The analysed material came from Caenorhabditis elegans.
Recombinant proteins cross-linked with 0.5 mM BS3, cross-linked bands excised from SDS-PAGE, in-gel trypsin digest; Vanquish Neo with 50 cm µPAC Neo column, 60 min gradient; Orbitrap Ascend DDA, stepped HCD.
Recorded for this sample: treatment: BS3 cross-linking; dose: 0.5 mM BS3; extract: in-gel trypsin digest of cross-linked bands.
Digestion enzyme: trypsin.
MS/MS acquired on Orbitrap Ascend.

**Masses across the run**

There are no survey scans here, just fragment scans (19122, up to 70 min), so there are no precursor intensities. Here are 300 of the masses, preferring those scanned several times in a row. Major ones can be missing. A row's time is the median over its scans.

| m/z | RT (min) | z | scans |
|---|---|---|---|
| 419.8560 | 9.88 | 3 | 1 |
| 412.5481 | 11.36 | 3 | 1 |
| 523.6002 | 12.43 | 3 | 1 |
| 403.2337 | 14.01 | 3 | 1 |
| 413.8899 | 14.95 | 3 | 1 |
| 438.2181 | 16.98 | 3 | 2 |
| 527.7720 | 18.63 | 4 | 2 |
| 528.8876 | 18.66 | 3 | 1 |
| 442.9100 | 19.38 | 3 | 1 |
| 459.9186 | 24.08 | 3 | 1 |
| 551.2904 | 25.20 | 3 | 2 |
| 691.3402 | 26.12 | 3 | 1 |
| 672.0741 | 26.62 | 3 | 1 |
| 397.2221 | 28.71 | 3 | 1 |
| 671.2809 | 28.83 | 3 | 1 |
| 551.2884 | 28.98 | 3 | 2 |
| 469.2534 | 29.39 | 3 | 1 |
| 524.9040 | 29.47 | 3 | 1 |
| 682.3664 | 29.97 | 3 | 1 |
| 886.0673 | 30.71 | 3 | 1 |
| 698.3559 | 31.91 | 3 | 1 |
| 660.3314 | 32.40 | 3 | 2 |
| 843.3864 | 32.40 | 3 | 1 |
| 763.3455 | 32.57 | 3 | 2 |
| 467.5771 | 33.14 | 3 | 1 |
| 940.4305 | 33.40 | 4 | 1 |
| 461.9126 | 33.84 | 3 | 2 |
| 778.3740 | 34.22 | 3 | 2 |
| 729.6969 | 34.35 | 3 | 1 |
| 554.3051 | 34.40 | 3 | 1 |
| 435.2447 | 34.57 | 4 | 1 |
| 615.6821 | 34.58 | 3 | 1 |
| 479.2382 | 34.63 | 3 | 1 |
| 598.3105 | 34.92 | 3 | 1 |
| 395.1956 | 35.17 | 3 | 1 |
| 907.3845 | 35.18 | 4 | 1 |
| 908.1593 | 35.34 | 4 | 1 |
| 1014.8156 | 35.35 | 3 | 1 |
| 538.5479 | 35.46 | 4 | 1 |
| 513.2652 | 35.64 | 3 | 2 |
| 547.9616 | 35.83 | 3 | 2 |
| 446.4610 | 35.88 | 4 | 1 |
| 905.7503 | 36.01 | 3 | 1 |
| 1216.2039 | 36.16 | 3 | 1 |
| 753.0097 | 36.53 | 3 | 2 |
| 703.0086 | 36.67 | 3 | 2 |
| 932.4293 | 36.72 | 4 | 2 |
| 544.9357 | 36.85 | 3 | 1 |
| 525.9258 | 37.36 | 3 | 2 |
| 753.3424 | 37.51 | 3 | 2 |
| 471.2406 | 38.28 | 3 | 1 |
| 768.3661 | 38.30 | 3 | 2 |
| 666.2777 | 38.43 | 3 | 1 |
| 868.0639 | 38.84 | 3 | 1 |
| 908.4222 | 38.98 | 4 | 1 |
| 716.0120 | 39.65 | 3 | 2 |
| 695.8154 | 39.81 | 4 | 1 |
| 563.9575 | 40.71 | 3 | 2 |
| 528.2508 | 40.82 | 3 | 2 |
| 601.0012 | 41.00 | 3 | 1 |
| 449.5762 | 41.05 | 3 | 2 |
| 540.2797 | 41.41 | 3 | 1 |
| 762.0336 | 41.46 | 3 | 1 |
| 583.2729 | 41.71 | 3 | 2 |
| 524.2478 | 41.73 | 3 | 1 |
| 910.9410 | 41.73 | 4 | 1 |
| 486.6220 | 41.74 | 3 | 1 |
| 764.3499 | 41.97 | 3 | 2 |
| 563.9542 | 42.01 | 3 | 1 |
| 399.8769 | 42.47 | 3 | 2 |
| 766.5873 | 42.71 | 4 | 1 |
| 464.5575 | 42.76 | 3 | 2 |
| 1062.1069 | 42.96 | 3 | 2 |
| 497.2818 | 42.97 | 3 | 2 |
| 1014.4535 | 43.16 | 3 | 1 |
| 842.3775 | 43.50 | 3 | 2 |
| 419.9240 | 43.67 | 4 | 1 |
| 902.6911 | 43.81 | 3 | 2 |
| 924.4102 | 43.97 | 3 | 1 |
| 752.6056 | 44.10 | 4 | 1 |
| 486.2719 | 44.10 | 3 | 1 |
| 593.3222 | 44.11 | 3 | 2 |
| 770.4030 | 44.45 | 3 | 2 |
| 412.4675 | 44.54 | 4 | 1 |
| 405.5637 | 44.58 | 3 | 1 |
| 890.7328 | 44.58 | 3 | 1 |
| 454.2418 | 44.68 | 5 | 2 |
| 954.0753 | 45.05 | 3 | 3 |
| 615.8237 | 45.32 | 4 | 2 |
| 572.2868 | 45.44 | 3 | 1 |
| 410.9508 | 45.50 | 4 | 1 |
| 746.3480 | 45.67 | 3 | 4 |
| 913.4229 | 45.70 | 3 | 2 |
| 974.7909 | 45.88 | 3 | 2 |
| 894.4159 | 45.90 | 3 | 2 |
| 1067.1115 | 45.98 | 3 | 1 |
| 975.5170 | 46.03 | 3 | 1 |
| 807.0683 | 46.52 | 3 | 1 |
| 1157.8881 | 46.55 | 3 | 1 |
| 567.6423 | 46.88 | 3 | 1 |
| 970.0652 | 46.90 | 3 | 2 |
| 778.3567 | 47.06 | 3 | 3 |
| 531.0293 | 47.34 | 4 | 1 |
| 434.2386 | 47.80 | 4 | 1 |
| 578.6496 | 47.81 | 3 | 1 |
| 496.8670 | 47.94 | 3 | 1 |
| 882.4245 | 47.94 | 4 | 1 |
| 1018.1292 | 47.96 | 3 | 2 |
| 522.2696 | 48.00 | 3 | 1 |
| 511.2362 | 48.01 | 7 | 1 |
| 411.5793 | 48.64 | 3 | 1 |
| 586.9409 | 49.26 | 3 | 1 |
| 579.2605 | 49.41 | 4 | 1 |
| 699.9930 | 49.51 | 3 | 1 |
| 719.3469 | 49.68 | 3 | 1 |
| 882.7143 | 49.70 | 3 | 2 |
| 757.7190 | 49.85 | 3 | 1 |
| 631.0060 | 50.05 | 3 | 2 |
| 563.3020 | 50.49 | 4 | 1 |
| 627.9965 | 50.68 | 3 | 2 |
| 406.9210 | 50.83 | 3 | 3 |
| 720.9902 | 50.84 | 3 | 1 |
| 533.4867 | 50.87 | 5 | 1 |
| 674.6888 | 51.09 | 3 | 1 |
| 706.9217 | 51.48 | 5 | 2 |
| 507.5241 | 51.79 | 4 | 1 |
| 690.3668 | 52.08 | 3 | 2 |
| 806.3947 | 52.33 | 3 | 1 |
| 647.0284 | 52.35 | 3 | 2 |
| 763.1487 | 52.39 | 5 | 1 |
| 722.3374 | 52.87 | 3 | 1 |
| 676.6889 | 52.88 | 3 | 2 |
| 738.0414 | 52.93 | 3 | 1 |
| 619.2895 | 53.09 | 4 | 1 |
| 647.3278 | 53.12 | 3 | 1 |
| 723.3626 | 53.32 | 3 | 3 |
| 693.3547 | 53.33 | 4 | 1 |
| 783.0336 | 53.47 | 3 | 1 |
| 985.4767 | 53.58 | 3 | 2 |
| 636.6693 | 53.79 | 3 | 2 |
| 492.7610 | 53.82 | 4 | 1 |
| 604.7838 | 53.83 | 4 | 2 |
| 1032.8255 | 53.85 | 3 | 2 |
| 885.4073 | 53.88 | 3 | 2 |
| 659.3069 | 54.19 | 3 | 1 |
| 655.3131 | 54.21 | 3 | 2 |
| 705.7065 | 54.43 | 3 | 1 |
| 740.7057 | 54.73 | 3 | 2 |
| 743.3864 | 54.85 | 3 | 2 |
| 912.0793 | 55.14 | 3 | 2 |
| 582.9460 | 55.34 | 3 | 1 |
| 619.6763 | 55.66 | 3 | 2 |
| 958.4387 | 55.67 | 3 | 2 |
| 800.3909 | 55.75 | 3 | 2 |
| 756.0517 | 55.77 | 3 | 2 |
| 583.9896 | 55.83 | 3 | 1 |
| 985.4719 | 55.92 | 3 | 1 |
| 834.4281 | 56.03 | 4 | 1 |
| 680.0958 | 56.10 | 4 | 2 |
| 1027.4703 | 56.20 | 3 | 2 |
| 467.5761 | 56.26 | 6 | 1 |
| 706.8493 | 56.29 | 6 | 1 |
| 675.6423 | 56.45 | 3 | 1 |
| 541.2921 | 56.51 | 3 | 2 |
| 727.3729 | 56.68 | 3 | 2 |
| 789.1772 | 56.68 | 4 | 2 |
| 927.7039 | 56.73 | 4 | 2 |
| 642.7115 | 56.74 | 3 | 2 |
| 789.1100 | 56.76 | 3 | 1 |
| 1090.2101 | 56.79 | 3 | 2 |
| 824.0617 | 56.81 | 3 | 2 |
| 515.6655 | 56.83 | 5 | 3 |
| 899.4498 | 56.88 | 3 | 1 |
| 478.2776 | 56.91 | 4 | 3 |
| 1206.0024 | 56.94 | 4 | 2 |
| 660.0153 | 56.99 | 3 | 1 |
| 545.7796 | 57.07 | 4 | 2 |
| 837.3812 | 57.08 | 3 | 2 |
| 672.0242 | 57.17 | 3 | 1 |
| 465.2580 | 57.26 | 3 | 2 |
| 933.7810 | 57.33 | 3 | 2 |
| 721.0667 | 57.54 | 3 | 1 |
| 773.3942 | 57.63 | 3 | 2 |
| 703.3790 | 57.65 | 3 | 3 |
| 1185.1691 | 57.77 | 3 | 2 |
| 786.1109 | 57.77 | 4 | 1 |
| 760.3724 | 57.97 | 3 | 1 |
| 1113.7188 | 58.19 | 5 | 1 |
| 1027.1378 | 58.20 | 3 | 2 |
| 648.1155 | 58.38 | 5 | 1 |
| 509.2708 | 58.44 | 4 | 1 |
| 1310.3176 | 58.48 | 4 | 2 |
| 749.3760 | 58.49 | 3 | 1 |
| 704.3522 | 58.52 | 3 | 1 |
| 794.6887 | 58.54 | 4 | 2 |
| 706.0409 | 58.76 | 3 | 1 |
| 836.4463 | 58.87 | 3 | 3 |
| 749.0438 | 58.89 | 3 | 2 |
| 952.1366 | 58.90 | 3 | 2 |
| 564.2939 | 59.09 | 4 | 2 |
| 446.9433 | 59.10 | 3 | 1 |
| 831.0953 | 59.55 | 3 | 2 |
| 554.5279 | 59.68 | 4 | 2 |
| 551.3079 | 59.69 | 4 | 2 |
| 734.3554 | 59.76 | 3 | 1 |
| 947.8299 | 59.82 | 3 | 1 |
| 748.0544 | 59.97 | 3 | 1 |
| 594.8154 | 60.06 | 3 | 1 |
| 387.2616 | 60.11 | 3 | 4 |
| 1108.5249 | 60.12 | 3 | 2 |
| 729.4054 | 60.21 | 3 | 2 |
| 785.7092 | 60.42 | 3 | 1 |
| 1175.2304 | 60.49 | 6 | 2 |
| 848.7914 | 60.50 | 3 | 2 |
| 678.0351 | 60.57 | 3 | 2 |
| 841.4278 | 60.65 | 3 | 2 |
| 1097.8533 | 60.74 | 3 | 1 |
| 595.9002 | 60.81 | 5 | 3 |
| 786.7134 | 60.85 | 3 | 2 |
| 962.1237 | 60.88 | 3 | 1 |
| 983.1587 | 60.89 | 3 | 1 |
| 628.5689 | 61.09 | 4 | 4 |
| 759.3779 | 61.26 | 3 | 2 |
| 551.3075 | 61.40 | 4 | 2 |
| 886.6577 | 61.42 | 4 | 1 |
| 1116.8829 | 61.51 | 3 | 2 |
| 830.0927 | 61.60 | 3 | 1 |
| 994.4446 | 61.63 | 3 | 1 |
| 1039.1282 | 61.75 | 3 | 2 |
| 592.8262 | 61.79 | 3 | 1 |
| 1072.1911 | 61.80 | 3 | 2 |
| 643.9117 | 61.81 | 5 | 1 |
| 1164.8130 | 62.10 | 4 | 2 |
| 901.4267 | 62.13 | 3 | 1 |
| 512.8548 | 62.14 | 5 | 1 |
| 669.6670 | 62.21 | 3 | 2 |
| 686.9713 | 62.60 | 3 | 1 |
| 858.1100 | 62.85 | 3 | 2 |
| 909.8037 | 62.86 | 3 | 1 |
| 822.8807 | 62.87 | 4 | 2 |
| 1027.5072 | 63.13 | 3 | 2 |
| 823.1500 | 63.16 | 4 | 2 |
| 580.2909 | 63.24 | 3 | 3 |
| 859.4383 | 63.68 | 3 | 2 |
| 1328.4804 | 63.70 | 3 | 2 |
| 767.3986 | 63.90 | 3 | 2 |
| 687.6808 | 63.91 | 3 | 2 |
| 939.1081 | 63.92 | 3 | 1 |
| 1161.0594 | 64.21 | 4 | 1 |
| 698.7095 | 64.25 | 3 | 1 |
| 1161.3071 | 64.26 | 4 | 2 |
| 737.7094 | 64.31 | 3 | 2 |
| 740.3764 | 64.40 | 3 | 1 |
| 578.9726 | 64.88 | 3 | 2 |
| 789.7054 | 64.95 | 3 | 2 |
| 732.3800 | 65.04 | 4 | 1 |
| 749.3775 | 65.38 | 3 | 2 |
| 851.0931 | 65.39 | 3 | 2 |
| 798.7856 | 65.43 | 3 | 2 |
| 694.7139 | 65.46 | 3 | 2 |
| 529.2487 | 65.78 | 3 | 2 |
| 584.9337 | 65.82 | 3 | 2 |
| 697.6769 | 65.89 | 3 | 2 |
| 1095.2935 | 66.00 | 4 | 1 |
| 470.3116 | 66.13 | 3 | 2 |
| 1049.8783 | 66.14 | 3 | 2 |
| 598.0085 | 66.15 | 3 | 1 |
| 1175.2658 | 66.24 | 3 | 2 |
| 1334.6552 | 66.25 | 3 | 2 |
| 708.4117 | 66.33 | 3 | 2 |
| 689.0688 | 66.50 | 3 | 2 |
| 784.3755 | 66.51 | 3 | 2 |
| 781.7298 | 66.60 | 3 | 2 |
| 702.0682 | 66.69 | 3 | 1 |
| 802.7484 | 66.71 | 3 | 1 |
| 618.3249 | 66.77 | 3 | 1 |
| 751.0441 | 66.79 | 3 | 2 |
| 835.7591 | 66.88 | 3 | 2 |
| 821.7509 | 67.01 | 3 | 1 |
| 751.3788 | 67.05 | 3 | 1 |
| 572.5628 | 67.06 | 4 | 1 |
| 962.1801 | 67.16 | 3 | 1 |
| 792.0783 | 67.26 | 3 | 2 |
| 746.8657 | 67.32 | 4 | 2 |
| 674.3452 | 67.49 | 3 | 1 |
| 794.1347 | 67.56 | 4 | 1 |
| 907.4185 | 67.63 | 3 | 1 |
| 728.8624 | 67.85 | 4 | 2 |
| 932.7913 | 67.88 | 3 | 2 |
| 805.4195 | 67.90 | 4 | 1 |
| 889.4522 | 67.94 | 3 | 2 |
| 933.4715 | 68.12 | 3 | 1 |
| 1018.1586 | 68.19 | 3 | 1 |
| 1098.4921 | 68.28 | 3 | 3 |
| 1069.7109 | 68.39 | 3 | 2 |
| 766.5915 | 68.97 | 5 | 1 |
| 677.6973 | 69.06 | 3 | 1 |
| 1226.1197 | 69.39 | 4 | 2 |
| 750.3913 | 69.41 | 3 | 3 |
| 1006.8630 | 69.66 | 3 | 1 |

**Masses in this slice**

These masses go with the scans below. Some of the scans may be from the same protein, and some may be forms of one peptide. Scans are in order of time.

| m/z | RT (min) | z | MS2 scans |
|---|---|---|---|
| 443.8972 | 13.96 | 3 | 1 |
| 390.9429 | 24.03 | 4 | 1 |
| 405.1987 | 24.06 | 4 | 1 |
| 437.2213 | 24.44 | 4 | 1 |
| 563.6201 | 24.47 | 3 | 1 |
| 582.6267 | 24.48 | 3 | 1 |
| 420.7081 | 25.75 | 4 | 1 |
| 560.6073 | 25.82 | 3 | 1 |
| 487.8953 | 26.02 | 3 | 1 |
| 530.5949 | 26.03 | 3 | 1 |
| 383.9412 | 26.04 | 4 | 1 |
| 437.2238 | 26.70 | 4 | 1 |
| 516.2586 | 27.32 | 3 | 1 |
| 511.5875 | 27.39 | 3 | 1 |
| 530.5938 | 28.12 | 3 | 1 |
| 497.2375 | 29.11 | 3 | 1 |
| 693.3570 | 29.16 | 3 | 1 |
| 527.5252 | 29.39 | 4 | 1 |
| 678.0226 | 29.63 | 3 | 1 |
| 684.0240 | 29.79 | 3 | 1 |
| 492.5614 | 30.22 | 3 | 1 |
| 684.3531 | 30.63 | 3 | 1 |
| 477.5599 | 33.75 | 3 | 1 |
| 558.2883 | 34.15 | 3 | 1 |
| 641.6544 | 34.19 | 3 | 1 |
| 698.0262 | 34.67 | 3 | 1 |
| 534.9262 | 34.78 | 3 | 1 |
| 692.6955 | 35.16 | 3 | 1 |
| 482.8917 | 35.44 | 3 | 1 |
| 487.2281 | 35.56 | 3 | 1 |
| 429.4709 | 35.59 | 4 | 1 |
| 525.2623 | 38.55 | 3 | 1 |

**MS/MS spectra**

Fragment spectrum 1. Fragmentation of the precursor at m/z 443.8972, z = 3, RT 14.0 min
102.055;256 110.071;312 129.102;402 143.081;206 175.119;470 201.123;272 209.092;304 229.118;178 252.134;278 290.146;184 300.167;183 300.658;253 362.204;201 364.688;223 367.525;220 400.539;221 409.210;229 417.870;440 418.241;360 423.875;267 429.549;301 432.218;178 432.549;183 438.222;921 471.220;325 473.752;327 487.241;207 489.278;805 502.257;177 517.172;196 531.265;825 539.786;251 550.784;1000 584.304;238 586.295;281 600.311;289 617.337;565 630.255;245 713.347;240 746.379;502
Candidate peptides:
* (+26)-NKDSIEQAKDR, probability 0.85
From: Chromosome condensation protein dpy-27 (dpy-27, P48996)
Peaks accounted for:
mz,ion
102.06,imm E
175.12,y1
201.12,internal SI
252.13,b2-NH3
290.15,y2
300.17,y5-H2O++
300.66,y5-NH3++
364.69,y6-H2O++
418.24,y3
438.22,precursor-NH3+++
471.22,b4
473.75,y8++
489.28,y4
531.27,y9++
584.30,b5
600.31,y5-NH3
617.34,y5
713.35,b6
746.38,y6

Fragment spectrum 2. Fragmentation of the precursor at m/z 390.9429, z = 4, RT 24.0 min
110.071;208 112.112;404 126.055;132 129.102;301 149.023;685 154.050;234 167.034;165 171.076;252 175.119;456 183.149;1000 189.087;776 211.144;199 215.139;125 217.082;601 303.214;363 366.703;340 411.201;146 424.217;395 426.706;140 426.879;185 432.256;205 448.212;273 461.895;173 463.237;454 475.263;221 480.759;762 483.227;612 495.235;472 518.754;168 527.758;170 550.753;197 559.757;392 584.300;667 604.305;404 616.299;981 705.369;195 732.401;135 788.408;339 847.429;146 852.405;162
Candidate peptides:
* LSELEHM(ox)C(cam)LEKR, probability 0.99
From: Chromosome condensation protein dpy-27 (dpy-27, P48996)
Peaks accounted for:
mz,ion
110.07,imm H
175.12,y1
303.21,y2
411.20,y9+++
426.71,y6++
432.26,y3
463.24,y7-CH4SO++
483.23,y11+++
495.24,y7++
527.76,y8-CH4SO++
550.75,y8-H2O++
559.76,y8++
584.30,y9-CH4SO++
616.30,y9++
705.37,y5
788.41,y6-CH4SO
852.41,y6

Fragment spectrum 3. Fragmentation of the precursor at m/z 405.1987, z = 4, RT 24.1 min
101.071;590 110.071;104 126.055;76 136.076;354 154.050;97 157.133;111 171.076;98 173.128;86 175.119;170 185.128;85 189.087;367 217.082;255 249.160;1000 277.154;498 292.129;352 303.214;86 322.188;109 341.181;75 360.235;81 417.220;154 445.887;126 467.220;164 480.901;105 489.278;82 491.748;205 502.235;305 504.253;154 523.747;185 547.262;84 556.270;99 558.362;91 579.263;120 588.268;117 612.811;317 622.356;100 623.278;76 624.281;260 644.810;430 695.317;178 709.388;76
Compared with scan 2, this peptide measures about 57.02 Da heavier. Recurring here: scan 2's y1. Shifted by that mass, divided by the ion's charge: scan 2's y2 to 360.24, y3 to 489.28, y7++ to 523.75, y8++ to 588.27, y9++ to 644.81.
Candidate peptides:
* LSELEHM(ox)C(cam)LEK(cam)R, probability 0.50
* LSELEHM(ox)C(cam)LE(cam)KR, probability 0.20
Localization is not certain.
From: Chromosome condensation protein dpy-27 (dpy-27, P48996), if the peptide is right
Peaks accounted for (best match):
mz,ion
110.07,imm H
173.13,a2
175.12,y1
360.24,y2
489.28,y3
491.75,y7-CH4SO++
502.24,y11+++
523.75,y7++
556.27,y8-CH4SO++
579.26,y8-H2O++
588.27,y8++
612.81,y9-CH4SO++
644.81,y9++

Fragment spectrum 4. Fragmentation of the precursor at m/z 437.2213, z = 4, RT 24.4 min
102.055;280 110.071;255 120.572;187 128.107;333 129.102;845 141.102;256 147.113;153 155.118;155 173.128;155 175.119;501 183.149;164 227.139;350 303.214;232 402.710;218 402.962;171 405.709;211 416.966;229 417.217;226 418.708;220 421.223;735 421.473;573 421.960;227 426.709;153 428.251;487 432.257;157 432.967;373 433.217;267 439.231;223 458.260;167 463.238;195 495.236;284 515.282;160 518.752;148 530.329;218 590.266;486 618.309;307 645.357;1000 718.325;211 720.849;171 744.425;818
Candidate peptides:
* KLSE(cam)LEHM(ox)C(cam)LEKR, probability 0.30
* KLSELE(cam)HM(ox)C(cam)LEKR, probability 0.25
* KLSELEH(cam)M(ox)C(cam)LEKR, probability 0.05
Localization is not certain.
From: Chromosome condensation protein dpy-27 (dpy-27, P48996), if the peptide is right
Peaks accounted for (best match):
mz,ion
102.06,imm E
110.07,imm H
175.12,y1
303.21,y2
421.22,precursor-CH4SO++++
421.47,precursor-CH4SO++++ isotope
426.71,y6++
432.26,y3
432.97,precursor-NH3++++
433.22,precursor-NH3++++ isotope
463.24,y7-CH4SO++
495.24,y7++
515.28,b4

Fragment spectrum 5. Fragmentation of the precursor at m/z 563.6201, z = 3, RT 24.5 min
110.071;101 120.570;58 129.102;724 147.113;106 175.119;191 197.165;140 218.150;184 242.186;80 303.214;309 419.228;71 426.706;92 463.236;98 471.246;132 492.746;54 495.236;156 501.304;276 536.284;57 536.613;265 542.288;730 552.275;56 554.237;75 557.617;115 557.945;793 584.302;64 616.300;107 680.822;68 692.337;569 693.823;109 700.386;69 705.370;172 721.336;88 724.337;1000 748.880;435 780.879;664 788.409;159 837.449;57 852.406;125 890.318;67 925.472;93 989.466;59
Relative to scan 2, the neutral mass is about 128.10 Da heavier. The peaks in common include scan 2's y1, y2, y5, y6, y6++, y7++ and y9++.
Candidate peptides:
* KLSELEHM(ox)C(cam)LEKR, probability 0.99
From: Chromosome condensation protein dpy-27 (dpy-27, P48996)
Peaks accounted for:
mz,ion
110.07,imm H
175.12,y1
242.19,b2
303.21,y2
419.23,b7++
426.71,y6++
463.24,y7-CH4SO++
492.75,b8++
495.24,y7++
542.29,precursor-CH4SO+++
557.62,precursor-H2O+++
557.95,precursor-NH3+++
584.30,y9-CH4SO++
616.30,y9++
680.82,y10++
692.34,y11-CH4SO++
693.82,b11++
700.39,b6
705.37,y5
724.34,y11++
748.88,y12-CH4SO++
780.88,y12++
788.41,y6-CH4SO
837.45,b7
852.41,y6
925.47,y7-CH4SO
989.47,y7

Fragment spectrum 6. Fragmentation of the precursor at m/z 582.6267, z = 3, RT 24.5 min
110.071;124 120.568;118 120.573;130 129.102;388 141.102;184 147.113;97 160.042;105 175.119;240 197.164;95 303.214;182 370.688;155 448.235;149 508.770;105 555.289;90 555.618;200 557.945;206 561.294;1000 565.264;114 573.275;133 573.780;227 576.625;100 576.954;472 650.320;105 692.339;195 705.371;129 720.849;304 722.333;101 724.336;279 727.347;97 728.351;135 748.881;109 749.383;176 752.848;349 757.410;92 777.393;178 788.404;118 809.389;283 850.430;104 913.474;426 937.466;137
Candidate peptides:
* KLSELE(cam)HM(ox)C(cam)LEKR, probability 0.35
* KLSE(cam)LEHM(ox)C(cam)LEKR, probability 0.30
* KLSELEH(cam)M(ox)C(cam)LEKR, probability 0.10
Localization is not certain.
From: Chromosome condensation protein dpy-27 (dpy-27, P48996), if the peptide is right
Peaks accounted for (best match):
mz,ion
110.07,imm H
175.12,y1
303.21,y2
561.29,precursor-CH4SO+++
576.63,precursor-H2O+++
576.95,precursor-NH3+++
705.37,y5
720.85,y11-CH4SO++
722.33,b11++
752.85,y11++
757.41,b6
777.39,y12-CH4SO++
788.40,y6-CH4SO
809.39,y12++

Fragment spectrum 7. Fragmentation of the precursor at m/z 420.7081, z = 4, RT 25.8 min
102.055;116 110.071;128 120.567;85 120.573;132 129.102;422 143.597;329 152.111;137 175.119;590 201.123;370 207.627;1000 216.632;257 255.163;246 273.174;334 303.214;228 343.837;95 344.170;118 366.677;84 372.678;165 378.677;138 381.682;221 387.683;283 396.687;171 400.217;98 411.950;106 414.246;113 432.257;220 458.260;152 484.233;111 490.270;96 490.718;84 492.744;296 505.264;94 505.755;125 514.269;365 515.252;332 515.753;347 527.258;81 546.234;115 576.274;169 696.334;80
Relative to scan 5, the neutral mass is about 9.04 Da lighter. Shared peaks include that scan's b8++, y1 and y2. Moved by the same mass, divided by the ion's charge: scan 5's y5 to 696.33, y7++ to 490.72.
Candidate peptides:
* KLSELEHM(ox)C(triox)LEKR, probability 0.85
From: Chromosome condensation protein dpy-27 (dpy-27, P48996)
Peaks accounted for:
mz,ion
102.06,imm E
110.07,imm H
143.60,y2-NH3++
152.11,y2++
175.12,y1
201.12,internal LS
207.63,y3-H2O++
216.63,y3++
273.17,y4++
303.21,y2
414.25,y3-H2O
432.26,y3
458.26,b4
484.23,b8-NH3++
490.72,y7++
492.74,b8++
546.23,y8-H2O++
696.33,y5

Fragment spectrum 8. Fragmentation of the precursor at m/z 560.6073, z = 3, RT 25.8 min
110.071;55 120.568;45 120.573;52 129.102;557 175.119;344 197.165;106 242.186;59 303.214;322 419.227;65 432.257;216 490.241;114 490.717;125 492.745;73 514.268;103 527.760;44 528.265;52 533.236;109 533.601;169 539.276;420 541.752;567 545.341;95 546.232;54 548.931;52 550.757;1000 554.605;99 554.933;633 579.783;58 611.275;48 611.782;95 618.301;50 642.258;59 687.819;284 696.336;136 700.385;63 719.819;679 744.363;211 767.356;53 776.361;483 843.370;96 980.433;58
The same neutral mass as scan 7, at another charge and at about the same time. Recurring here: scan 7's b8++, y1, y2, y3, y5 and y7++.
Candidate peptides:
* KLSELEHM(ox)C(triox)LEKR, probability 0.90
From: Chromosome condensation protein dpy-27 (dpy-27, P48996)
Peaks accounted for:
mz,ion
110.07,imm H
175.12,y1
242.19,b2
303.21,y2
419.23,b7++
432.26,y3
490.72,y7++
492.75,b8++
539.28,precursor-CH4SO+++
545.34,y4
546.23,y8-H2O++
554.61,precursor-H2O+++
554.93,precursor-NH3+++
579.78,y9-CH4SO++
611.78,y9++
687.82,y11-CH4SO++
696.34,y5
700.39,b6
719.82,y11++
744.36,y12-CH4SO++
767.36,y12-H2O++
776.36,y12++
843.37,y6
980.43,y7

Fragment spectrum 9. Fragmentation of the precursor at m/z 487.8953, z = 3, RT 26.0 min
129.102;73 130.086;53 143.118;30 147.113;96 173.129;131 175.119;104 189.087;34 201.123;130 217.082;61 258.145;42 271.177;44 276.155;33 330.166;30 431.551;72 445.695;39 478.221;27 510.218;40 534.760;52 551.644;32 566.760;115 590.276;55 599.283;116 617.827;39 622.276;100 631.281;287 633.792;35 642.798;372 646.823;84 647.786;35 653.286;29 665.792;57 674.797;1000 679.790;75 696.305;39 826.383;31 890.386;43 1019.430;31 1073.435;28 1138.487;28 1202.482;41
Relative to scan 2, this peptide measures about 99.08 Da lighter. Shifted by that mass, divided by the ion's charge: that scan's y7++ to 445.70 (y6++ here), y8++ to 510.22 (y7++ here), y9++ to 566.76 (y8++ here).
Candidate peptides:
* LSELEH(cam)M(ox)C(cam)LEK, probability 0.90
From: Chromosome condensation protein dpy-27 (dpy-27, P48996)
Peaks accounted for:
mz,ion
129.10,y1-H2O
130.09,y1-NH3
147.11,y1
173.13,a2
189.09,internal SE-CO
201.12,b2
217.08,internal SE
258.15,y2-H2O
276.16,y2
330.17,b3
445.70,y6++
478.22,y7-CH4SO++
510.22,y7++
534.76,y8-CH4SO++
566.76,y8++
599.28,y9-CH4SO++
622.28,y9-H2O++
631.28,y9++
642.80,y10-CH4SO++
665.79,y10-H2O++
674.80,y10++
696.31,y5
826.38,y6-CH4SO
890.39,y6
1019.43,y7
1073.44,b8

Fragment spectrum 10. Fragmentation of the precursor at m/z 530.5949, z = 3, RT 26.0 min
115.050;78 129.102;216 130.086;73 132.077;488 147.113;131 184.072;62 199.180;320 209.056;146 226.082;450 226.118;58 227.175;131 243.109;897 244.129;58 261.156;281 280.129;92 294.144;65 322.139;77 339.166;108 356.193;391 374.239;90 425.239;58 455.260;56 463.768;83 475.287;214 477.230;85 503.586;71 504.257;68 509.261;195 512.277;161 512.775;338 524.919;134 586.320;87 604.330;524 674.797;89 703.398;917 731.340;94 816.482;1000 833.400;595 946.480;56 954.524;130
Candidate peptides:
* KLSELEH(cam)M(ox)C(cam)LEK, probability 0.20
* KLSELEHM(ox)C(cam)LE(cam)K, probability 0.10
* KLSELE(cam)HM(ox)C(cam)LEK, probability 0.05
* KLSE(cam)LEHM(ox)C(cam)LEK, probability 0.05
Localization is not certain.
From: Chromosome condensation protein dpy-27 (dpy-27, P48996), if the peptide is right
Peaks accounted for (best match):
mz,ion
129.10,y1-H2O
130.09,y1-NH3
147.11,y1
509.26,precursor-CH4SO+++
524.92,precursor-NH3+++
674.80,y10++
731.34,y11++

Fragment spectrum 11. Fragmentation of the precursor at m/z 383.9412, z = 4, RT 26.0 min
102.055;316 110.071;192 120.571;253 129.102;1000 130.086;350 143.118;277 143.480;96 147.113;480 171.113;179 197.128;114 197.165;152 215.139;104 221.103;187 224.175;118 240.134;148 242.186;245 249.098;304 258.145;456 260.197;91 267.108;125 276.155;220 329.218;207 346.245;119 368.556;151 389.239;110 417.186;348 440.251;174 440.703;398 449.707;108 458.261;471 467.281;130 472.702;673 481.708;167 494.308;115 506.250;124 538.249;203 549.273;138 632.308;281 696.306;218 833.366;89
Relative to scan 9, the neutral mass is about 71.07 Da heavier. Recurring here: that scan's y1, y2 and y5.
Candidate peptides:
* KLSELEHM(ox)C(cam)LEK, probability 0.99
From: Chromosome condensation protein dpy-27 (dpy-27, P48996)
Peaks accounted for:
mz,ion
102.06,imm E
110.07,imm H
129.10,y1-H2O
130.09,y1-NH3
147.11,y1
224.18,b2-H2O
242.19,b2
249.10,internal EH-H2O
258.15,y2-H2O
267.11,internal EH
276.16,y2
329.22,b3
389.24,y3
417.19,y6++
440.25,b4-H2O
449.71,y7-CH4SO++
458.26,b4
472.70,y7-H2O++
481.71,y7++
506.25,y8-CH4SO++
538.25,y8++
549.27,y4
632.31,y5-CH4SO
696.31,y5
833.37,y6

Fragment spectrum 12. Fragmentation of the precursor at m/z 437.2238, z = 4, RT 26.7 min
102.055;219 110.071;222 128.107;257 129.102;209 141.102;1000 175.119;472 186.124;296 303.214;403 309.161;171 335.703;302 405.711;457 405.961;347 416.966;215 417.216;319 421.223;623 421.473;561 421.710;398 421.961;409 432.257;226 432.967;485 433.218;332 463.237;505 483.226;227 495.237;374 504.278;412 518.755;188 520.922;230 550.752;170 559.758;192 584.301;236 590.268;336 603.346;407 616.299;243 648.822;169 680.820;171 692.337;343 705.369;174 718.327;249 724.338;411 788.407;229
Against scan 5, this peptide measures about 57.03 Da heavier. The peaks in common include that scan's y1, y2, y5, y7++, y9++, y10++ and y11++.
Candidate peptides:
* K(cam)LSELEHM(ox)C(cam)LEKR, probability 0.65
* (cam)-KLSELEHM(ox)C(cam)LEKR, probability 0.20
Localization is not certain.
From: Chromosome condensation protein dpy-27 (dpy-27, P48996)
Peaks accounted for (best match):
mz,ion
102.06,imm E
110.07,imm H
141.10,b2-H2O++
175.12,y1
303.21,y2
421.22,precursor-CH4SO++++
421.47,precursor-CH4SO++++ isotope
432.26,y3
432.97,precursor-NH3++++
433.22,precursor-NH3++++ isotope
463.24,y7-CH4SO++
483.23,y11+++
495.24,y7++
520.92,y12+++
550.75,y8-H2O++
559.76,y8++
584.30,y9-CH4SO++
616.30,y9++
648.82,y10-CH4SO++
680.82,y10++
692.34,y11-CH4SO++
705.37,y5
724.34,y11++
788.41,y6-CH4SO

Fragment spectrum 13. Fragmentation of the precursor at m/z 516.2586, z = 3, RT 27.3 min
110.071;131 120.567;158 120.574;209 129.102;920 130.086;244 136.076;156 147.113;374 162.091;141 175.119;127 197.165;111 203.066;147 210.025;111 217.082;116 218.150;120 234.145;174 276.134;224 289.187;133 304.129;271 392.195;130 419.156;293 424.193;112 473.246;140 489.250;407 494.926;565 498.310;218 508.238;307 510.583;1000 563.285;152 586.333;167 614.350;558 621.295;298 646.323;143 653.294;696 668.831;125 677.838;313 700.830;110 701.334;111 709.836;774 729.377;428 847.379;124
Candidate peptides:
* KLSELEHM(ox)C(pam)LEK, probability 0.35
From: Chromosome condensation protein dpy-27 (dpy-27, P48996), if the peptide is right
Peaks accounted for:
mz,ion
110.07,imm H
129.10,y1-H2O
130.09,y1-NH3
147.11,y1
392.20,y6-CH4SO++
424.19,y6++
494.93,precursor-CH4SO+++
510.58,precursor-NH3+++
563.29,y4
621.30,y10-CH4SO++
646.32,y5-CH4SO
653.29,y10++
677.84,y11-CH4SO++
700.83,b11++
701.33,b11++ isotope
709.84,y11++
847.38,y6

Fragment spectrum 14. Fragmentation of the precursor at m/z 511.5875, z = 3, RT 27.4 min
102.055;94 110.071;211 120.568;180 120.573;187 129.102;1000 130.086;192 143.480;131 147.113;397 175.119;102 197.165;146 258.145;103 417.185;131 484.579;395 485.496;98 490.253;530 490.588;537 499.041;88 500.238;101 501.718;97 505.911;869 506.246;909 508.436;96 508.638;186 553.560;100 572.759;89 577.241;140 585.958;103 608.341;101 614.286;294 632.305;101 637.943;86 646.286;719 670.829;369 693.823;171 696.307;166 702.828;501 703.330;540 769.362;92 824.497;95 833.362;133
Same neutral mass as scan 11, at another charge. Shared peaks include that scan's y1, y5, y6 and y6++.
Candidate peptides:
* KLSELEHM(ox)C(cam)LEK, probability 0.99
From: Chromosome condensation protein dpy-27 (dpy-27, P48996)
Peaks accounted for:
mz,ion
102.06,imm E
110.07,imm H
129.10,y1-H2O
130.09,y1-NH3
147.11,y1
258.15,y2-H2O
417.19,y6++
490.25,precursor-CH4SO+++
490.59,precursor-CH4SO+++ isotope
505.91,precursor-NH3+++
506.25,precursor-NH3+++ isotope
572.76,b9++
614.29,y10-CH4SO++
632.31,y5-CH4SO
646.29,y10++
670.83,y11-CH4SO++
693.82,b11++
696.31,y5
702.83,y11++
703.33,y11++ isotope
769.36,y6-CH4SO
833.36,y6

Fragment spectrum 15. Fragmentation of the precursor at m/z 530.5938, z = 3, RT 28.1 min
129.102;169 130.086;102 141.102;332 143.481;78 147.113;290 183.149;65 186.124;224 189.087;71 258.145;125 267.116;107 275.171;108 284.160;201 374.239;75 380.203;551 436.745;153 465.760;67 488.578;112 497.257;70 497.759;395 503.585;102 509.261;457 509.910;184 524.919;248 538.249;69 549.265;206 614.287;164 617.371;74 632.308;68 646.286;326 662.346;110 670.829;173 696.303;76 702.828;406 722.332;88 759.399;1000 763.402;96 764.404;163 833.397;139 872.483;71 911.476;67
Compared with scan 14, this peptide measures about 57.02 Da heavier. Shared peaks include scan 14's y1, y5, y10++ and y11++. Shifted by that mass, divided by the ion's charge: scan 14's b11++ to 722.33.
Candidate peptides:
* K(cam)LSELEHM(ox)C(cam)LEK, probability 0.60
* (cam)-KLSELEHM(ox)C(cam)LEK, probability 0.30
Localization is not certain.
From: Chromosome condensation protein dpy-27 (dpy-27, P48996)
Peaks accounted for (best match):
mz,ion
129.10,y1-H2O
130.09,y1-NH3
141.10,b2-H2O++
147.11,y1
258.15,b4++
509.26,precursor-CH4SO+++
524.92,precursor-NH3+++
538.25,y8++
549.27,y4
614.29,y10-CH4SO++
632.31,y5-CH4SO
646.29,y10++
670.83,y11-CH4SO++
696.30,y5
702.83,y11++
722.33,b11++

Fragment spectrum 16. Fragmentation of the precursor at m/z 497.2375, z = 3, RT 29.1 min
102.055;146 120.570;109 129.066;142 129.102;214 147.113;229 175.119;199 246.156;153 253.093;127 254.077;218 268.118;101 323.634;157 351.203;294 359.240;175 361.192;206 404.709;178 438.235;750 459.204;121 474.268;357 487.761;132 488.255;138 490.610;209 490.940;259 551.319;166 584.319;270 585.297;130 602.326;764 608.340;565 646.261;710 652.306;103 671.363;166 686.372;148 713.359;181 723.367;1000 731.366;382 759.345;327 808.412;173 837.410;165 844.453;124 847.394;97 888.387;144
Candidate peptides:
* (ac)-DRM(ox)GQLEQDIAR, probability 0.75
From: Chromosome condensation protein dpy-27 (dpy-27, P48996), if the peptide is right
Peaks accounted for:
mz,ion
102.06,imm E
175.12,y1
246.16,y2
323.63,b5++
359.24,y3
474.27,y4
584.32,y5-H2O
585.30,y5-NH3
602.33,y5
646.26,b5
713.36,y6-H2O
731.37,y6
759.35,b6
844.45,y7
888.39,b7

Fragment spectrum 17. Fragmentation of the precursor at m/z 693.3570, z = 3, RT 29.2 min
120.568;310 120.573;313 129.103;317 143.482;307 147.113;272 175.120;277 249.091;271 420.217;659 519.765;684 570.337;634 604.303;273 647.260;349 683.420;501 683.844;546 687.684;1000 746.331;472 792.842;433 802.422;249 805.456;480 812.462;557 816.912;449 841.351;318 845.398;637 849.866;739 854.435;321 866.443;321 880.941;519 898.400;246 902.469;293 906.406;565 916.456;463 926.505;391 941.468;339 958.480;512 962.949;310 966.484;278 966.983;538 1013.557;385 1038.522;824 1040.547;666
Candidate peptides:
* RQTAIIENNPSHLEQAEK, probability 0.99
From: Chromosome condensation protein dpy-27 (dpy-27, P48996)
Peaks accounted for:
mz,ion
129.10,y1-H2O
147.11,y1
519.77,y9++
570.34,b5
683.42,b6
687.68,precursor-NH3+++
802.42,b14++
812.46,b7
854.44,y7
866.44,b15++
926.51,b8
941.47,y8
966.48,b17++
966.98,b17++ isotope
1038.52,y9
1040.55,b9

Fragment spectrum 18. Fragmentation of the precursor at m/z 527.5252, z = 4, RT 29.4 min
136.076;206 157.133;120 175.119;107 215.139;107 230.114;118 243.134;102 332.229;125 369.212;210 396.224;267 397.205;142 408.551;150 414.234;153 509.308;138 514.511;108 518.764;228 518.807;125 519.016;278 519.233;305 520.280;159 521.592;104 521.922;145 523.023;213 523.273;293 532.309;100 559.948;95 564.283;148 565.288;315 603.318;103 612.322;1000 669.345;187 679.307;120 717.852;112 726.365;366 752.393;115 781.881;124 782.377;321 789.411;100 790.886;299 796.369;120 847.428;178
Candidate peptides:
* QTAIIENNPSHLEQAEK(cam)K, probability 0.60
* QTAIIENNPSHLEQAEKK(cam), probability 0.15
Localization is not certain.
From: Chromosome condensation protein dpy-27 (dpy-27, P48996), if the peptide is right
Peaks accounted for (best match):
mz,ion
215.14,internal IE-CO
230.11,b2
243.13,internal IE
332.23,y2
396.22,b4-H2O
397.21,b4-NH3
408.55,y10+++
414.23,b4
509.31,b5-H2O
520.28,y8++
523.02,precursor-H2O++++
523.27,precursor-NH3++++
532.31,y4
565.29,y14+++
603.32,y10-H2O++
612.32,y10++
669.35,y11++
717.85,y12-NH3++
726.37,y12++
752.39,b7-H2O
781.88,y13-H2O++
782.38,y13-NH3++
789.41,y6
790.89,y13++
847.43,y14++

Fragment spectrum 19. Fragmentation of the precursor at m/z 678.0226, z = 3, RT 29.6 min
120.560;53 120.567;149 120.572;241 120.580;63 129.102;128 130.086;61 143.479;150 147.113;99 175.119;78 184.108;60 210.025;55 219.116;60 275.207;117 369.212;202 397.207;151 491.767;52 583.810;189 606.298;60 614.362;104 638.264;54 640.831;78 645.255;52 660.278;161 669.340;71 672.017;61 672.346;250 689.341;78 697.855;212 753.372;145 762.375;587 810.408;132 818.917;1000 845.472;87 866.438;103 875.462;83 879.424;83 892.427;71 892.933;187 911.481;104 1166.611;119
Candidate peptides:
* QT(-h2o)AIIENNPSHLEQAEKK, probability 0.80
From: Chromosome condensation protein dpy-27 (dpy-27, P48996), if the peptide is right
Peaks accounted for:
mz,ion
129.10,y1-H2O
130.09,y1-NH3
147.11,y1
184.11,a2
275.21,y2
491.77,y8++
583.81,y10++
640.83,y11++
672.02,precursor-H2O+++
672.35,precursor-NH3+++
689.34,y12-NH3++
697.86,y12++
753.37,y13-H2O++
762.38,y13++
810.41,y14-NH3++
818.92,y14++
845.47,y7
866.44,b8
875.46,y15++
879.42,b16++
1166.61,y10

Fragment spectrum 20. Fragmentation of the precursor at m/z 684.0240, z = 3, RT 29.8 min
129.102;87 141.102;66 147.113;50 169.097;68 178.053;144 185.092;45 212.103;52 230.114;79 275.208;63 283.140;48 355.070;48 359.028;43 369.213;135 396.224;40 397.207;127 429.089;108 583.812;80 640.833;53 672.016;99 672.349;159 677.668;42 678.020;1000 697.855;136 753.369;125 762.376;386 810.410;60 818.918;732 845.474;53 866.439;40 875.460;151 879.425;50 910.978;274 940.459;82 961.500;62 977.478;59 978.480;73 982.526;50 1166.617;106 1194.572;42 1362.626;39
Candidate peptides:
* QTAIIENNPSHLEQAEKK, probability 0.99
From: Chromosome condensation protein dpy-27 (dpy-27, P48996)
Peaks accounted for:
mz,ion
129.10,y1-H2O
147.11,y1
185.09,internal PS
212.10,b2-H2O
230.11,b2
275.21,y2
283.14,b3-H2O
396.22,b4-H2O
397.21,b4-NH3
583.81,y10++
640.83,y11++
678.02,precursor-H2O+++
697.86,y12++
762.38,y13++
810.41,y14-NH3++
818.92,y14++
845.47,y7
866.44,b8-H2O
875.46,y15++
879.43,b16-H2O++
910.98,y16++
961.50,y17++
982.53,y8
1166.62,y10

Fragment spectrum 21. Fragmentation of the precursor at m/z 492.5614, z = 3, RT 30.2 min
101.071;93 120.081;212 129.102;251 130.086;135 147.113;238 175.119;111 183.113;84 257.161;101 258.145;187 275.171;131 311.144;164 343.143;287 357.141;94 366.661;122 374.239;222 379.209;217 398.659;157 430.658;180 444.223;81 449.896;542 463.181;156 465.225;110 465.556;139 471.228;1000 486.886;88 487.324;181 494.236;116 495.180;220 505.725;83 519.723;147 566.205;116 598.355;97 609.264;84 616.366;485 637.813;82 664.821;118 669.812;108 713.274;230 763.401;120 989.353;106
Candidate peptides:
* M(diox)DRMFM(ox)ELVQK, probability 0.55
* MDRM(diox)FM(ox)ELVQK, probability 0.35
Localization is not certain.
From: Chromosome condensation protein dpy-27 (dpy-27, P48996)
Peaks accounted for (best match):
mz,ion
101.07,imm Q
120.08,imm F
129.10,y1-H2O
130.09,y1-NH3
147.11,y1
257.16,y2-H2O
258.15,y2-NH3
275.17,y2
357.14,b5++
374.24,y3
430.66,b6++
471.23,precursor-CH4SO+++
486.89,precursor-NH3+++
487.32,y4
495.18,b7++
566.21,b4
598.36,y5-H2O
616.37,y5
713.27,b5
763.40,y6
989.35,b7

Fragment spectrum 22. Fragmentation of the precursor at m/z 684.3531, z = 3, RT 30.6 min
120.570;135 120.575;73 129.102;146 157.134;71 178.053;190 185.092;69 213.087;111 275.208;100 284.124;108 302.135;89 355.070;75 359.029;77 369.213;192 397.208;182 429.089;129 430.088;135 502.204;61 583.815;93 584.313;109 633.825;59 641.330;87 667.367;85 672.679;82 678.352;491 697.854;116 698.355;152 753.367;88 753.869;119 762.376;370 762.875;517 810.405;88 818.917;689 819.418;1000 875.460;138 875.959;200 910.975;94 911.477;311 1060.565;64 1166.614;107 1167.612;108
Against scan 20, the neutral mass is about 0.99 Da heavier. Shared peaks include that scan's y2, y10 and y10++. Moved by the same mass, divided by the ion's charge: that scan's y11++ to 641.33, y12++ to 698.36, y13++ to 762.88, y14++ to 819.42, y15++ to 875.96.
Candidate peptides:
* QTAIIENN(deam)PSHLEQAEKK, probability 0.50
* QTAIIENNPSHLEQ(deam)AEKK, probability 0.20
* QTAIIEN(deam)NPSHLEQAEKK, probability 0.05
Localization is not certain.
From: Chromosome condensation protein dpy-27 (dpy-27, P48996), if the peptide is right
Peaks accounted for (best match):
mz,ion
129.10,y1-H2O
185.09,internal PS
213.09,b2-NH3
275.21,y2
284.12,b3-NH3
397.21,b4-NH3
583.82,y10++
584.31,y10++ isotope
641.33,y11++
678.35,precursor-H2O+++
698.36,y12++
753.87,y13-H2O++
762.88,y13++
810.41,y14-H2O++
819.42,y14++
875.96,y15++
911.48,y16++
1166.61,y10
1167.61,y10 isotope

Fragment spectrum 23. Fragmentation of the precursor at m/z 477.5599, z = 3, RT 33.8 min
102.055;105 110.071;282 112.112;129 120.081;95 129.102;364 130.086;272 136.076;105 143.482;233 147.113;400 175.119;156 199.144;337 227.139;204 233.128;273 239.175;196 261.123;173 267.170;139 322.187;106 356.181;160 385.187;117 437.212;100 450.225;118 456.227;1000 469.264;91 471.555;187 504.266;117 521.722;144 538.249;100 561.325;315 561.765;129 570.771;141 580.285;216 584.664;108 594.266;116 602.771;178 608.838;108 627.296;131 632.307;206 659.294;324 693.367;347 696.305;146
Relative to scan 11, this peptide measures about 102.08 Da lighter. Shared peaks include that scan's y1, y5 and y8++. Moved by the same mass: that scan's b3 to 227.14 (b2 here), b4 to 356.18 (b3 here).
Candidate peptides:
* (+26)-LSELEHM(ox)C(cam)LEK, probability 0.60
From: Chromosome condensation protein dpy-27 (dpy-27, P48996), if the peptide is right
Peaks accounted for:
mz,ion
102.06,imm E
110.07,imm H
112.11,a1
129.10,y1-H2O
130.09,y1-NH3
147.11,y1
199.14,a2
227.14,b2
356.18,b3
456.23,precursor-CH4SO+++
469.26,b4
471.56,precursor-H2O+++
521.72,b8++
538.25,y8++
570.77,y9-CH4SO++
602.77,y9++
632.31,y5-CH4SO
696.31,y5

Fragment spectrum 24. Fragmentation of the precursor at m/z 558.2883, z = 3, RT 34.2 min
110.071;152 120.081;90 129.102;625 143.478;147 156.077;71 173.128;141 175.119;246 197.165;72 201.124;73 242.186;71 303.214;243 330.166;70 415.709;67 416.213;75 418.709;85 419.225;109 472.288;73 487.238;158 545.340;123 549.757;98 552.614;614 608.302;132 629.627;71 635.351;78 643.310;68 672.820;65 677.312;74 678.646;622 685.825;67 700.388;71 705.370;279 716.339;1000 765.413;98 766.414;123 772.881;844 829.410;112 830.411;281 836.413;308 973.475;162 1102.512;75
Compared with scan 5, this peptide measures about 16.00 Da lighter. The peaks in common include scan 5's b2, b6, b7++, y1, y2 and y5. Moved by the same mass, divided by the ion's charge: scan 5's b11++ to 685.83, y6 to 836.41, y6++ to 418.71, y7 to 973.48, y7++ to 487.24.
Candidate peptides:
* KLSELEHMC(cam)LEKR, probability 0.99
From: Chromosome condensation protein dpy-27 (dpy-27, P48996)
Peaks accounted for:
mz,ion
110.07,imm H
173.13,internal LS-CO
175.12,y1
201.12,internal LS
242.19,b2
303.21,y2
330.17,internal LSE
418.71,y6++
419.23,b7++
487.24,y7++
545.34,y4
552.61,precursor-NH3+++
608.30,y9++
672.82,y10++
677.31,b11-NH3++
685.83,b11++
700.39,b6
705.37,y5
716.34,y11++
772.88,y12++
836.41,y6
973.48,y7
1102.51,y8

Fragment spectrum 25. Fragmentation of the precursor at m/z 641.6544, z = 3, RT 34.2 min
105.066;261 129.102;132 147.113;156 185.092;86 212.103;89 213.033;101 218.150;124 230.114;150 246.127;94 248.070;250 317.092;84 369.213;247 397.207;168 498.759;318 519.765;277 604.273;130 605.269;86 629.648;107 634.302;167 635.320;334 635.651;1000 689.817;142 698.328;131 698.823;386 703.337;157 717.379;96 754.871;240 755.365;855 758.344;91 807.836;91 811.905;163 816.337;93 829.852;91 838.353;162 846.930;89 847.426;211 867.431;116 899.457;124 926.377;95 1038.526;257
Against scan 20, this peptide measures about 127.11 Da lighter. The peaks in common include scan 20's b2 and y1. Moved by the same mass, divided by the ion's charge: scan 20's y12++ to 634.30 (y11++ here), y13++ to 698.82 (y12++ here), y14++ to 755.37 (y13++ here), y15++ to 811.91 (y14++ here), y16++ to 847.43 (y15++ here).
Candidate peptides:
* QTAIIENN(deam)PSHLEQAEK, probability 0.60
* QTAIIEN(deam)NPSHLEQAEK, probability 0.35
Localization is not certain.
From: Chromosome condensation protein dpy-27 (dpy-27, P48996)
Peaks accounted for (best match):
mz,ion
129.10,y1-H2O
147.11,y1
185.09,internal PS
212.10,b2-H2O
230.11,b2
397.21,b4-NH3
519.77,y9++
634.30,y11++
635.65,precursor-H2O+++
689.82,y12-H2O++
698.82,y12++
717.38,y6
755.37,y13++
811.91,y14++
847.43,y15++
1038.53,y9

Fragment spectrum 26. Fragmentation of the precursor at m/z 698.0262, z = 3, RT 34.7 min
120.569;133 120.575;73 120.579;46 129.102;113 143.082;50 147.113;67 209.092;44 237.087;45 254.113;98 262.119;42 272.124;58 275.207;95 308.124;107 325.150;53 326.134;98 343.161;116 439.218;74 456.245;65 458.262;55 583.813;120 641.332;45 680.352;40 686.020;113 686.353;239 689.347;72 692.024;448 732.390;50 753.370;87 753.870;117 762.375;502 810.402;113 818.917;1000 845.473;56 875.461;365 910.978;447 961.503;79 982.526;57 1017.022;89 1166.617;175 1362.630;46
Compared with scan 20, this peptide measures about 42.01 Da heavier. The peaks in common include scan 20's y8, y10, y10++, y13++, y14++, y15++, y16++ and y17++. Shifted by that mass: scan 20's b2 to 272.12.
Candidate peptides:
* (ac)-QTAIIENNPSHLEQAEKK, probability 0.80
From: Chromosome condensation protein dpy-27 (dpy-27, P48996), if the peptide is right
Peaks accounted for:
mz,ion
129.10,y1-H2O
143.08,a1
147.11,y1
254.11,b2-H2O
272.12,b2
275.21,y2
325.15,b3-H2O
326.13,b3-NH3
343.16,b3
439.22,b4-NH3
456.25,b4
458.26,y4-NH3
583.81,y10++
689.35,y12-NH3++
692.02,precursor-H2O+++
732.39,y6
753.37,y13-H2O++
753.87,y13-NH3++
762.38,y13++
810.40,y14-NH3++
818.92,y14++
845.47,y7
875.46,y15++
910.98,y16++
961.50,y17++
982.53,y8
1166.62,y10

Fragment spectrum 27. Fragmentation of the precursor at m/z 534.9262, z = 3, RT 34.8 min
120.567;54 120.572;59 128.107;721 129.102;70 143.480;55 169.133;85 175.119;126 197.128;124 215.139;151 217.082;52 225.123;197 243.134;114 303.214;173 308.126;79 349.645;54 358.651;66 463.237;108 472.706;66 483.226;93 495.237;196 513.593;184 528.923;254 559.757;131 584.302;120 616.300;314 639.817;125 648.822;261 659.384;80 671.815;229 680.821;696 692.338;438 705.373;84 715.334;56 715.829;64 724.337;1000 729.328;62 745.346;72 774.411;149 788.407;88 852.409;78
Compared with scan 2, the neutral mass is about 42.01 Da heavier. Shared peaks include scan 2's y1, y2, y5, y6, y7++, y8++, y9++ and y11+++.
Candidate peptides:
* (ac)-LSELEHM(ox)C(cam)LEKR, probability 0.85
From: Chromosome condensation protein dpy-27 (dpy-27, P48996)
Peaks accounted for:
mz,ion
128.11,a1
175.12,y1
215.14,a2
217.08,internal SE
225.12,b2-H2O
243.13,b2
303.21,y2
463.24,y7-CH4SO++
483.23,y11+++
495.24,y7++
513.59,precursor-CH4SO+++
528.92,precursor-H2O+++
559.76,y8++
584.30,y9-CH4SO++
616.30,y9++
648.82,y10-CH4SO++
671.82,y10-H2O++
680.82,y10++
692.34,y11-CH4SO++
705.37,y5
715.33,y11-H2O++
715.83,y11-NH3++
724.34,y11++
788.41,y6-CH4SO
852.41,y6

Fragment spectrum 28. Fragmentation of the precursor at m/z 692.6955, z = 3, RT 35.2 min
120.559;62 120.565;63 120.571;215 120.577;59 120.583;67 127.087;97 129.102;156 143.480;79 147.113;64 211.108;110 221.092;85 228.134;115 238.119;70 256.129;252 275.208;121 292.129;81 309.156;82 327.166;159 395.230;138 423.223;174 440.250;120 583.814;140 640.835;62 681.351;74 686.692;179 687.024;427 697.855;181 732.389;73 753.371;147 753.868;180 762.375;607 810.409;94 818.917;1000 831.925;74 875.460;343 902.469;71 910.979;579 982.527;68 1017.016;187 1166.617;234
Compared with scan 20, this peptide measures about 26.01 Da heavier. Recurring here: that scan's y10, y10++, y11++, y12++, y13++, y14++, y15++ and y16++. Shifted by that mass: that scan's b2 to 256.13.
Candidate peptides:
* (+26)-QTAIIENNPSHLEQAEKK, probability 0.85
From: Chromosome condensation protein dpy-27 (dpy-27, P48996)
Peaks accounted for:
mz,ion
127.09,a1
129.10,y1-H2O
147.11,y1
228.13,a2
238.12,b2-H2O
256.13,b2
275.21,y2
309.16,b3-H2O
327.17,b3
423.22,b4-NH3
440.25,b4
583.81,y10++
640.84,y11++
686.69,precursor-H2O+++
687.02,precursor-NH3+++
697.86,y12++
732.39,y6
753.37,y13-H2O++
753.87,y13-NH3++
762.38,y13++
810.41,y14-NH3++
818.92,y14++
875.46,y15++
902.47,y16-NH3++
910.98,y16++
982.53,y8
1166.62,y10

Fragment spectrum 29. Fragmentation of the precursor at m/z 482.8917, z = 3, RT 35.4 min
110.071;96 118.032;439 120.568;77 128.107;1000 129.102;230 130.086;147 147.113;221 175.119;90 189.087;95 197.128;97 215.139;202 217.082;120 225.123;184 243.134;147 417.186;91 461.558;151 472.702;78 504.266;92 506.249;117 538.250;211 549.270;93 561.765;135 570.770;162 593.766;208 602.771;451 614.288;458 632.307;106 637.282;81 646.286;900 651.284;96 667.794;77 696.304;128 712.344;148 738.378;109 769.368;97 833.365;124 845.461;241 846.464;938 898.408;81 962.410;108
Against scan 27, the neutral mass is about 156.10 Da lighter. Shared peaks include that scan's b2. Shifted by that mass, divided by the ion's charge: scan 27's y2 to 147.11 (y1 here), y5 to 549.27 (y4 here), y6 to 696.30 (y5 here), y7++ to 417.19 (y6++ here), y9++ to 538.25 (y8++ here).
Candidate peptides:
* (ac)-LSELEHM(ox)C(cam)LEK, probability 0.80
From: Chromosome condensation protein dpy-27 (dpy-27, P48996), if the peptide is right
Peaks accounted for:
mz,ion
110.07,imm H
128.11,a1
129.10,y1-H2O
130.09,y1-NH3
147.11,y1
189.09,internal SE-CO
215.14,a2
217.08,internal SE
225.12,b2-H2O
243.13,b2
417.19,y6++
461.56,precursor-CH4SO+++
472.70,y7-H2O++
506.25,y8-CH4SO++
538.25,y8++
549.27,y4
570.77,y9-CH4SO++
593.77,y9-H2O++
602.77,y9++
614.29,y10-CH4SO++
632.31,y5-CH4SO
637.28,y10-H2O++
646.29,y10++
696.30,y5
769.37,y6-CH4SO
833.37,y6
898.41,y7-CH4SO
962.41,y7

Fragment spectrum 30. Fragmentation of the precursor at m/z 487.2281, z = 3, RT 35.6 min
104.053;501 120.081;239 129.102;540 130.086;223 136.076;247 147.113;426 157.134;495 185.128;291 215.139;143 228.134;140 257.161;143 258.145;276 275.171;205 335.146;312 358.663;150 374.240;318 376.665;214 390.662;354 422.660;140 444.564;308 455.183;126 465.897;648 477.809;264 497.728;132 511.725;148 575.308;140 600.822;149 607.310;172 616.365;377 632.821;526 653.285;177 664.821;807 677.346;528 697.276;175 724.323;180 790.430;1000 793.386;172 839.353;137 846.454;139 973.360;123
Candidate peptides:
* MDRM(ox)FM(ox)ELVQK, probability 0.98
From: Chromosome condensation protein dpy-27 (dpy-27, P48996)
Peaks accounted for:
mz,ion
104.05,imm M
120.08,imm F
129.10,y1-H2O
130.09,y1-NH3
147.11,y1
257.16,y2-H2O
258.15,y2-NH3
275.17,y2
374.24,y3
422.66,b6++
465.90,precursor-CH4SO+++
575.31,y9-CH4SO++
607.31,y9++
616.37,y5
632.82,y10-CH4SO++
664.82,y10++
697.28,b5
973.36,b7

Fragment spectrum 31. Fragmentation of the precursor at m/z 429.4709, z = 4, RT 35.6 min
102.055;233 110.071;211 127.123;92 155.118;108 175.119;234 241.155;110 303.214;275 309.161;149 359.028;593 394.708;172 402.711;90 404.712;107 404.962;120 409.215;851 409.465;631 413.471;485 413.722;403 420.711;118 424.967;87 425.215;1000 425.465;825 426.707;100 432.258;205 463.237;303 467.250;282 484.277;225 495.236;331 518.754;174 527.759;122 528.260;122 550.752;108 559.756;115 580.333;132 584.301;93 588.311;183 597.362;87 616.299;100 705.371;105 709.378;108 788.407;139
Against scan 5, this peptide measures about 26.02 Da heavier. Recurring here: scan 5's y1, y2, y5, y6++, y7++ and y9++.
Candidate peptides:
* (+26)-KLSELEHM(ox)C(cam)LEKR, probability 0.90
From: Chromosome condensation protein dpy-27 (dpy-27, P48996)
Peaks accounted for:
mz,ion
102.06,imm E
110.07,imm H
127.12,a1
155.12,b1
175.12,y1
303.21,y2
394.71,y6-CH4SO++
413.47,precursor-CH4SO++++
413.72,precursor-CH4SO++++ isotope
424.97,precursor-H2O++++
425.22,precursor-NH3++++
425.47,precursor-NH3++++ isotope
426.71,y6++
432.26,y3
463.24,y7-CH4SO++
467.25,b4-NH3
484.28,b4
495.24,y7++
527.76,y8-CH4SO++
528.26,y8-CH4SO++ isotope
550.75,y8-H2O++
559.76,y8++
580.33,b5-NH3
584.30,y9-CH4SO++
597.36,b5
616.30,y9++
705.37,y5
709.38,b6-NH3
788.41,y6-CH4SO

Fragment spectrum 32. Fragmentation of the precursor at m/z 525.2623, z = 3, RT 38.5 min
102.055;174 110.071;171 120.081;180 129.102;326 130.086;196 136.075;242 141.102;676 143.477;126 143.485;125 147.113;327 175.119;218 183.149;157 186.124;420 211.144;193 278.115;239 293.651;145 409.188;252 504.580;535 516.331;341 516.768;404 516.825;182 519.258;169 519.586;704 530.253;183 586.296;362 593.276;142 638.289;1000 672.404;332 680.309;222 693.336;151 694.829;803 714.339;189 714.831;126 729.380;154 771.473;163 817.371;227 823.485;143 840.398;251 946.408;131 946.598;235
Relative to scan 14, this peptide measures about 41.02 Da heavier. Shared peaks include scan 14's y1. Shifted by that mass, divided by the ion's charge: scan 14's b9++ to 593.28, b11++ to 714.34.
Candidate peptides:
* K(cam)LSELEHMC(cam)LEK, probability 0.70
* (cam)-KLSELEHMC(cam)LEK, probability 0.20
Localization is not certain.
From: Chromosome condensation protein dpy-27 (dpy-27, P48996)
Peaks accounted for (best match):
mz,ion
102.06,imm E
110.07,imm H
129.10,y1-H2O
130.09,y1-NH3
141.10,b2-H2O++
147.11,y1
409.19,y6++
519.26,precursor-H2O+++
519.59,precursor-NH3+++
530.25,y8++
593.28,b9++
638.29,y10++
680.31,y5
694.83,y11++
714.34,b11++
817.37,y6
946.41,y7

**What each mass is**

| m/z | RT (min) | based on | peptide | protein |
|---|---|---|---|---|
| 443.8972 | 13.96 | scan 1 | (+26)-NKDSIEQAKDR | dpy-27 |
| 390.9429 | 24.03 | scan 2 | LSELEHM(ox)C(cam)LEKR | dpy-27 |
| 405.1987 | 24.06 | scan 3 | LSELEHM(ox)C(cam)LEK(cam)R (uncertain) | dpy-27, if the peptide is right |
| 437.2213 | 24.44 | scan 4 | KLSE(cam)LEHM(ox)C(cam)LEKR (only a guess) | dpy-27, if the peptide is right |
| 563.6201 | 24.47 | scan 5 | KLSELEHM(ox)C(cam)LEKR | dpy-27 |
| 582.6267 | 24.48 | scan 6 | KLSELE(cam)HM(ox)C(cam)LEKR (only a guess) | dpy-27, if the peptide is right |
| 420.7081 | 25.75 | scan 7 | KLSELEHM(ox)C(triox)LEKR | dpy-27 |
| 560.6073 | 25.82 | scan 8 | KLSELEHM(ox)C(triox)LEKR | dpy-27 |
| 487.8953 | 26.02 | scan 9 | LSELEH(cam)M(ox)C(cam)LEK | dpy-27 |
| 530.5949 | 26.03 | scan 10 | KLSELEH(cam)M(ox)C(cam)LEK (only a guess) | dpy-27, if the peptide is right |
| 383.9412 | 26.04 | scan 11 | KLSELEHM(ox)C(cam)LEK | dpy-27 |
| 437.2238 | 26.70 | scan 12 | K(cam)LSELEHM(ox)C(cam)LEKR (site uncertain) | dpy-27 |
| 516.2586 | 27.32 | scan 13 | KLSELEHM(ox)C(pam)LEK (only a guess) | dpy-27, if the peptide is right |
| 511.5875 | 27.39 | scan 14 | KLSELEHM(ox)C(cam)LEK | dpy-27 |
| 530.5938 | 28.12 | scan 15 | K(cam)LSELEHM(ox)C(cam)LEK (site uncertain) | dpy-27 |
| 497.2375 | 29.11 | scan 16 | (ac)-DRM(ox)GQLEQDIAR (uncertain) | dpy-27, if the peptide is right |
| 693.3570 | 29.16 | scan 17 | RQTAIIENNPSHLEQAEK | dpy-27 |
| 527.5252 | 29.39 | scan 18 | QTAIIENNPSHLEQAEK(cam)K (uncertain) | dpy-27, if the peptide is right |
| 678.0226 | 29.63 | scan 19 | QT(-h2o)AIIENNPSHLEQAEKK (uncertain) | dpy-27, if the peptide is right |
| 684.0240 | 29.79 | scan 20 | QTAIIENNPSHLEQAEKK | dpy-27 |
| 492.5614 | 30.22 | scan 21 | M(diox)DRMFM(ox)ELVQK (site uncertain) | dpy-27 |
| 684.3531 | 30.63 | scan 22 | QTAIIENN(deam)PSHLEQAEKK (uncertain) | dpy-27, if the peptide is right |
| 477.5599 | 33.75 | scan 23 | (+26)-LSELEHM(ox)C(cam)LEK (uncertain) | dpy-27, if the peptide is right |
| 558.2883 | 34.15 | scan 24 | KLSELEHMC(cam)LEKR | dpy-27 |
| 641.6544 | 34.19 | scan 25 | QTAIIENN(deam)PSHLEQAEK (site uncertain) | dpy-27 |
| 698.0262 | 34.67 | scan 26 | (ac)-QTAIIENNPSHLEQAEKK (uncertain) | dpy-27, if the peptide is right |
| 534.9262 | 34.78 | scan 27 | (ac)-LSELEHM(ox)C(cam)LEKR | dpy-27 |
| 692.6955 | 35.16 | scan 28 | (+26)-QTAIIENNPSHLEQAEKK | dpy-27 |
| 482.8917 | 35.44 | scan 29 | (ac)-LSELEHM(ox)C(cam)LEK (uncertain) | dpy-27, if the peptide is right |
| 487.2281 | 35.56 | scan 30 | MDRM(ox)FM(ox)ELVQK | dpy-27 |
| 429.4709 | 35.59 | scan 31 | (+26)-KLSELEHM(ox)C(cam)LEKR | dpy-27 |
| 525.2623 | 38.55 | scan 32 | K(cam)LSELEHMC(cam)LEK (site uncertain) | dpy-27 |

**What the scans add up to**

- Scans 1, 2, 5, 7, 8, 9, 11, 12, 14, 15, 17, 20, 21, 24, 25, 27, 28, 30, 31 and 32: 9 peptides of Chromosome condensation protein dpy-27 (dpy-27, P48996). These scans cover residues 903-924 and 934-964 of its 1469 residues. Scans 3, 4, 6, 10, 13, 16, 18, 19, 22, 23, 26 and 29 may belong here too.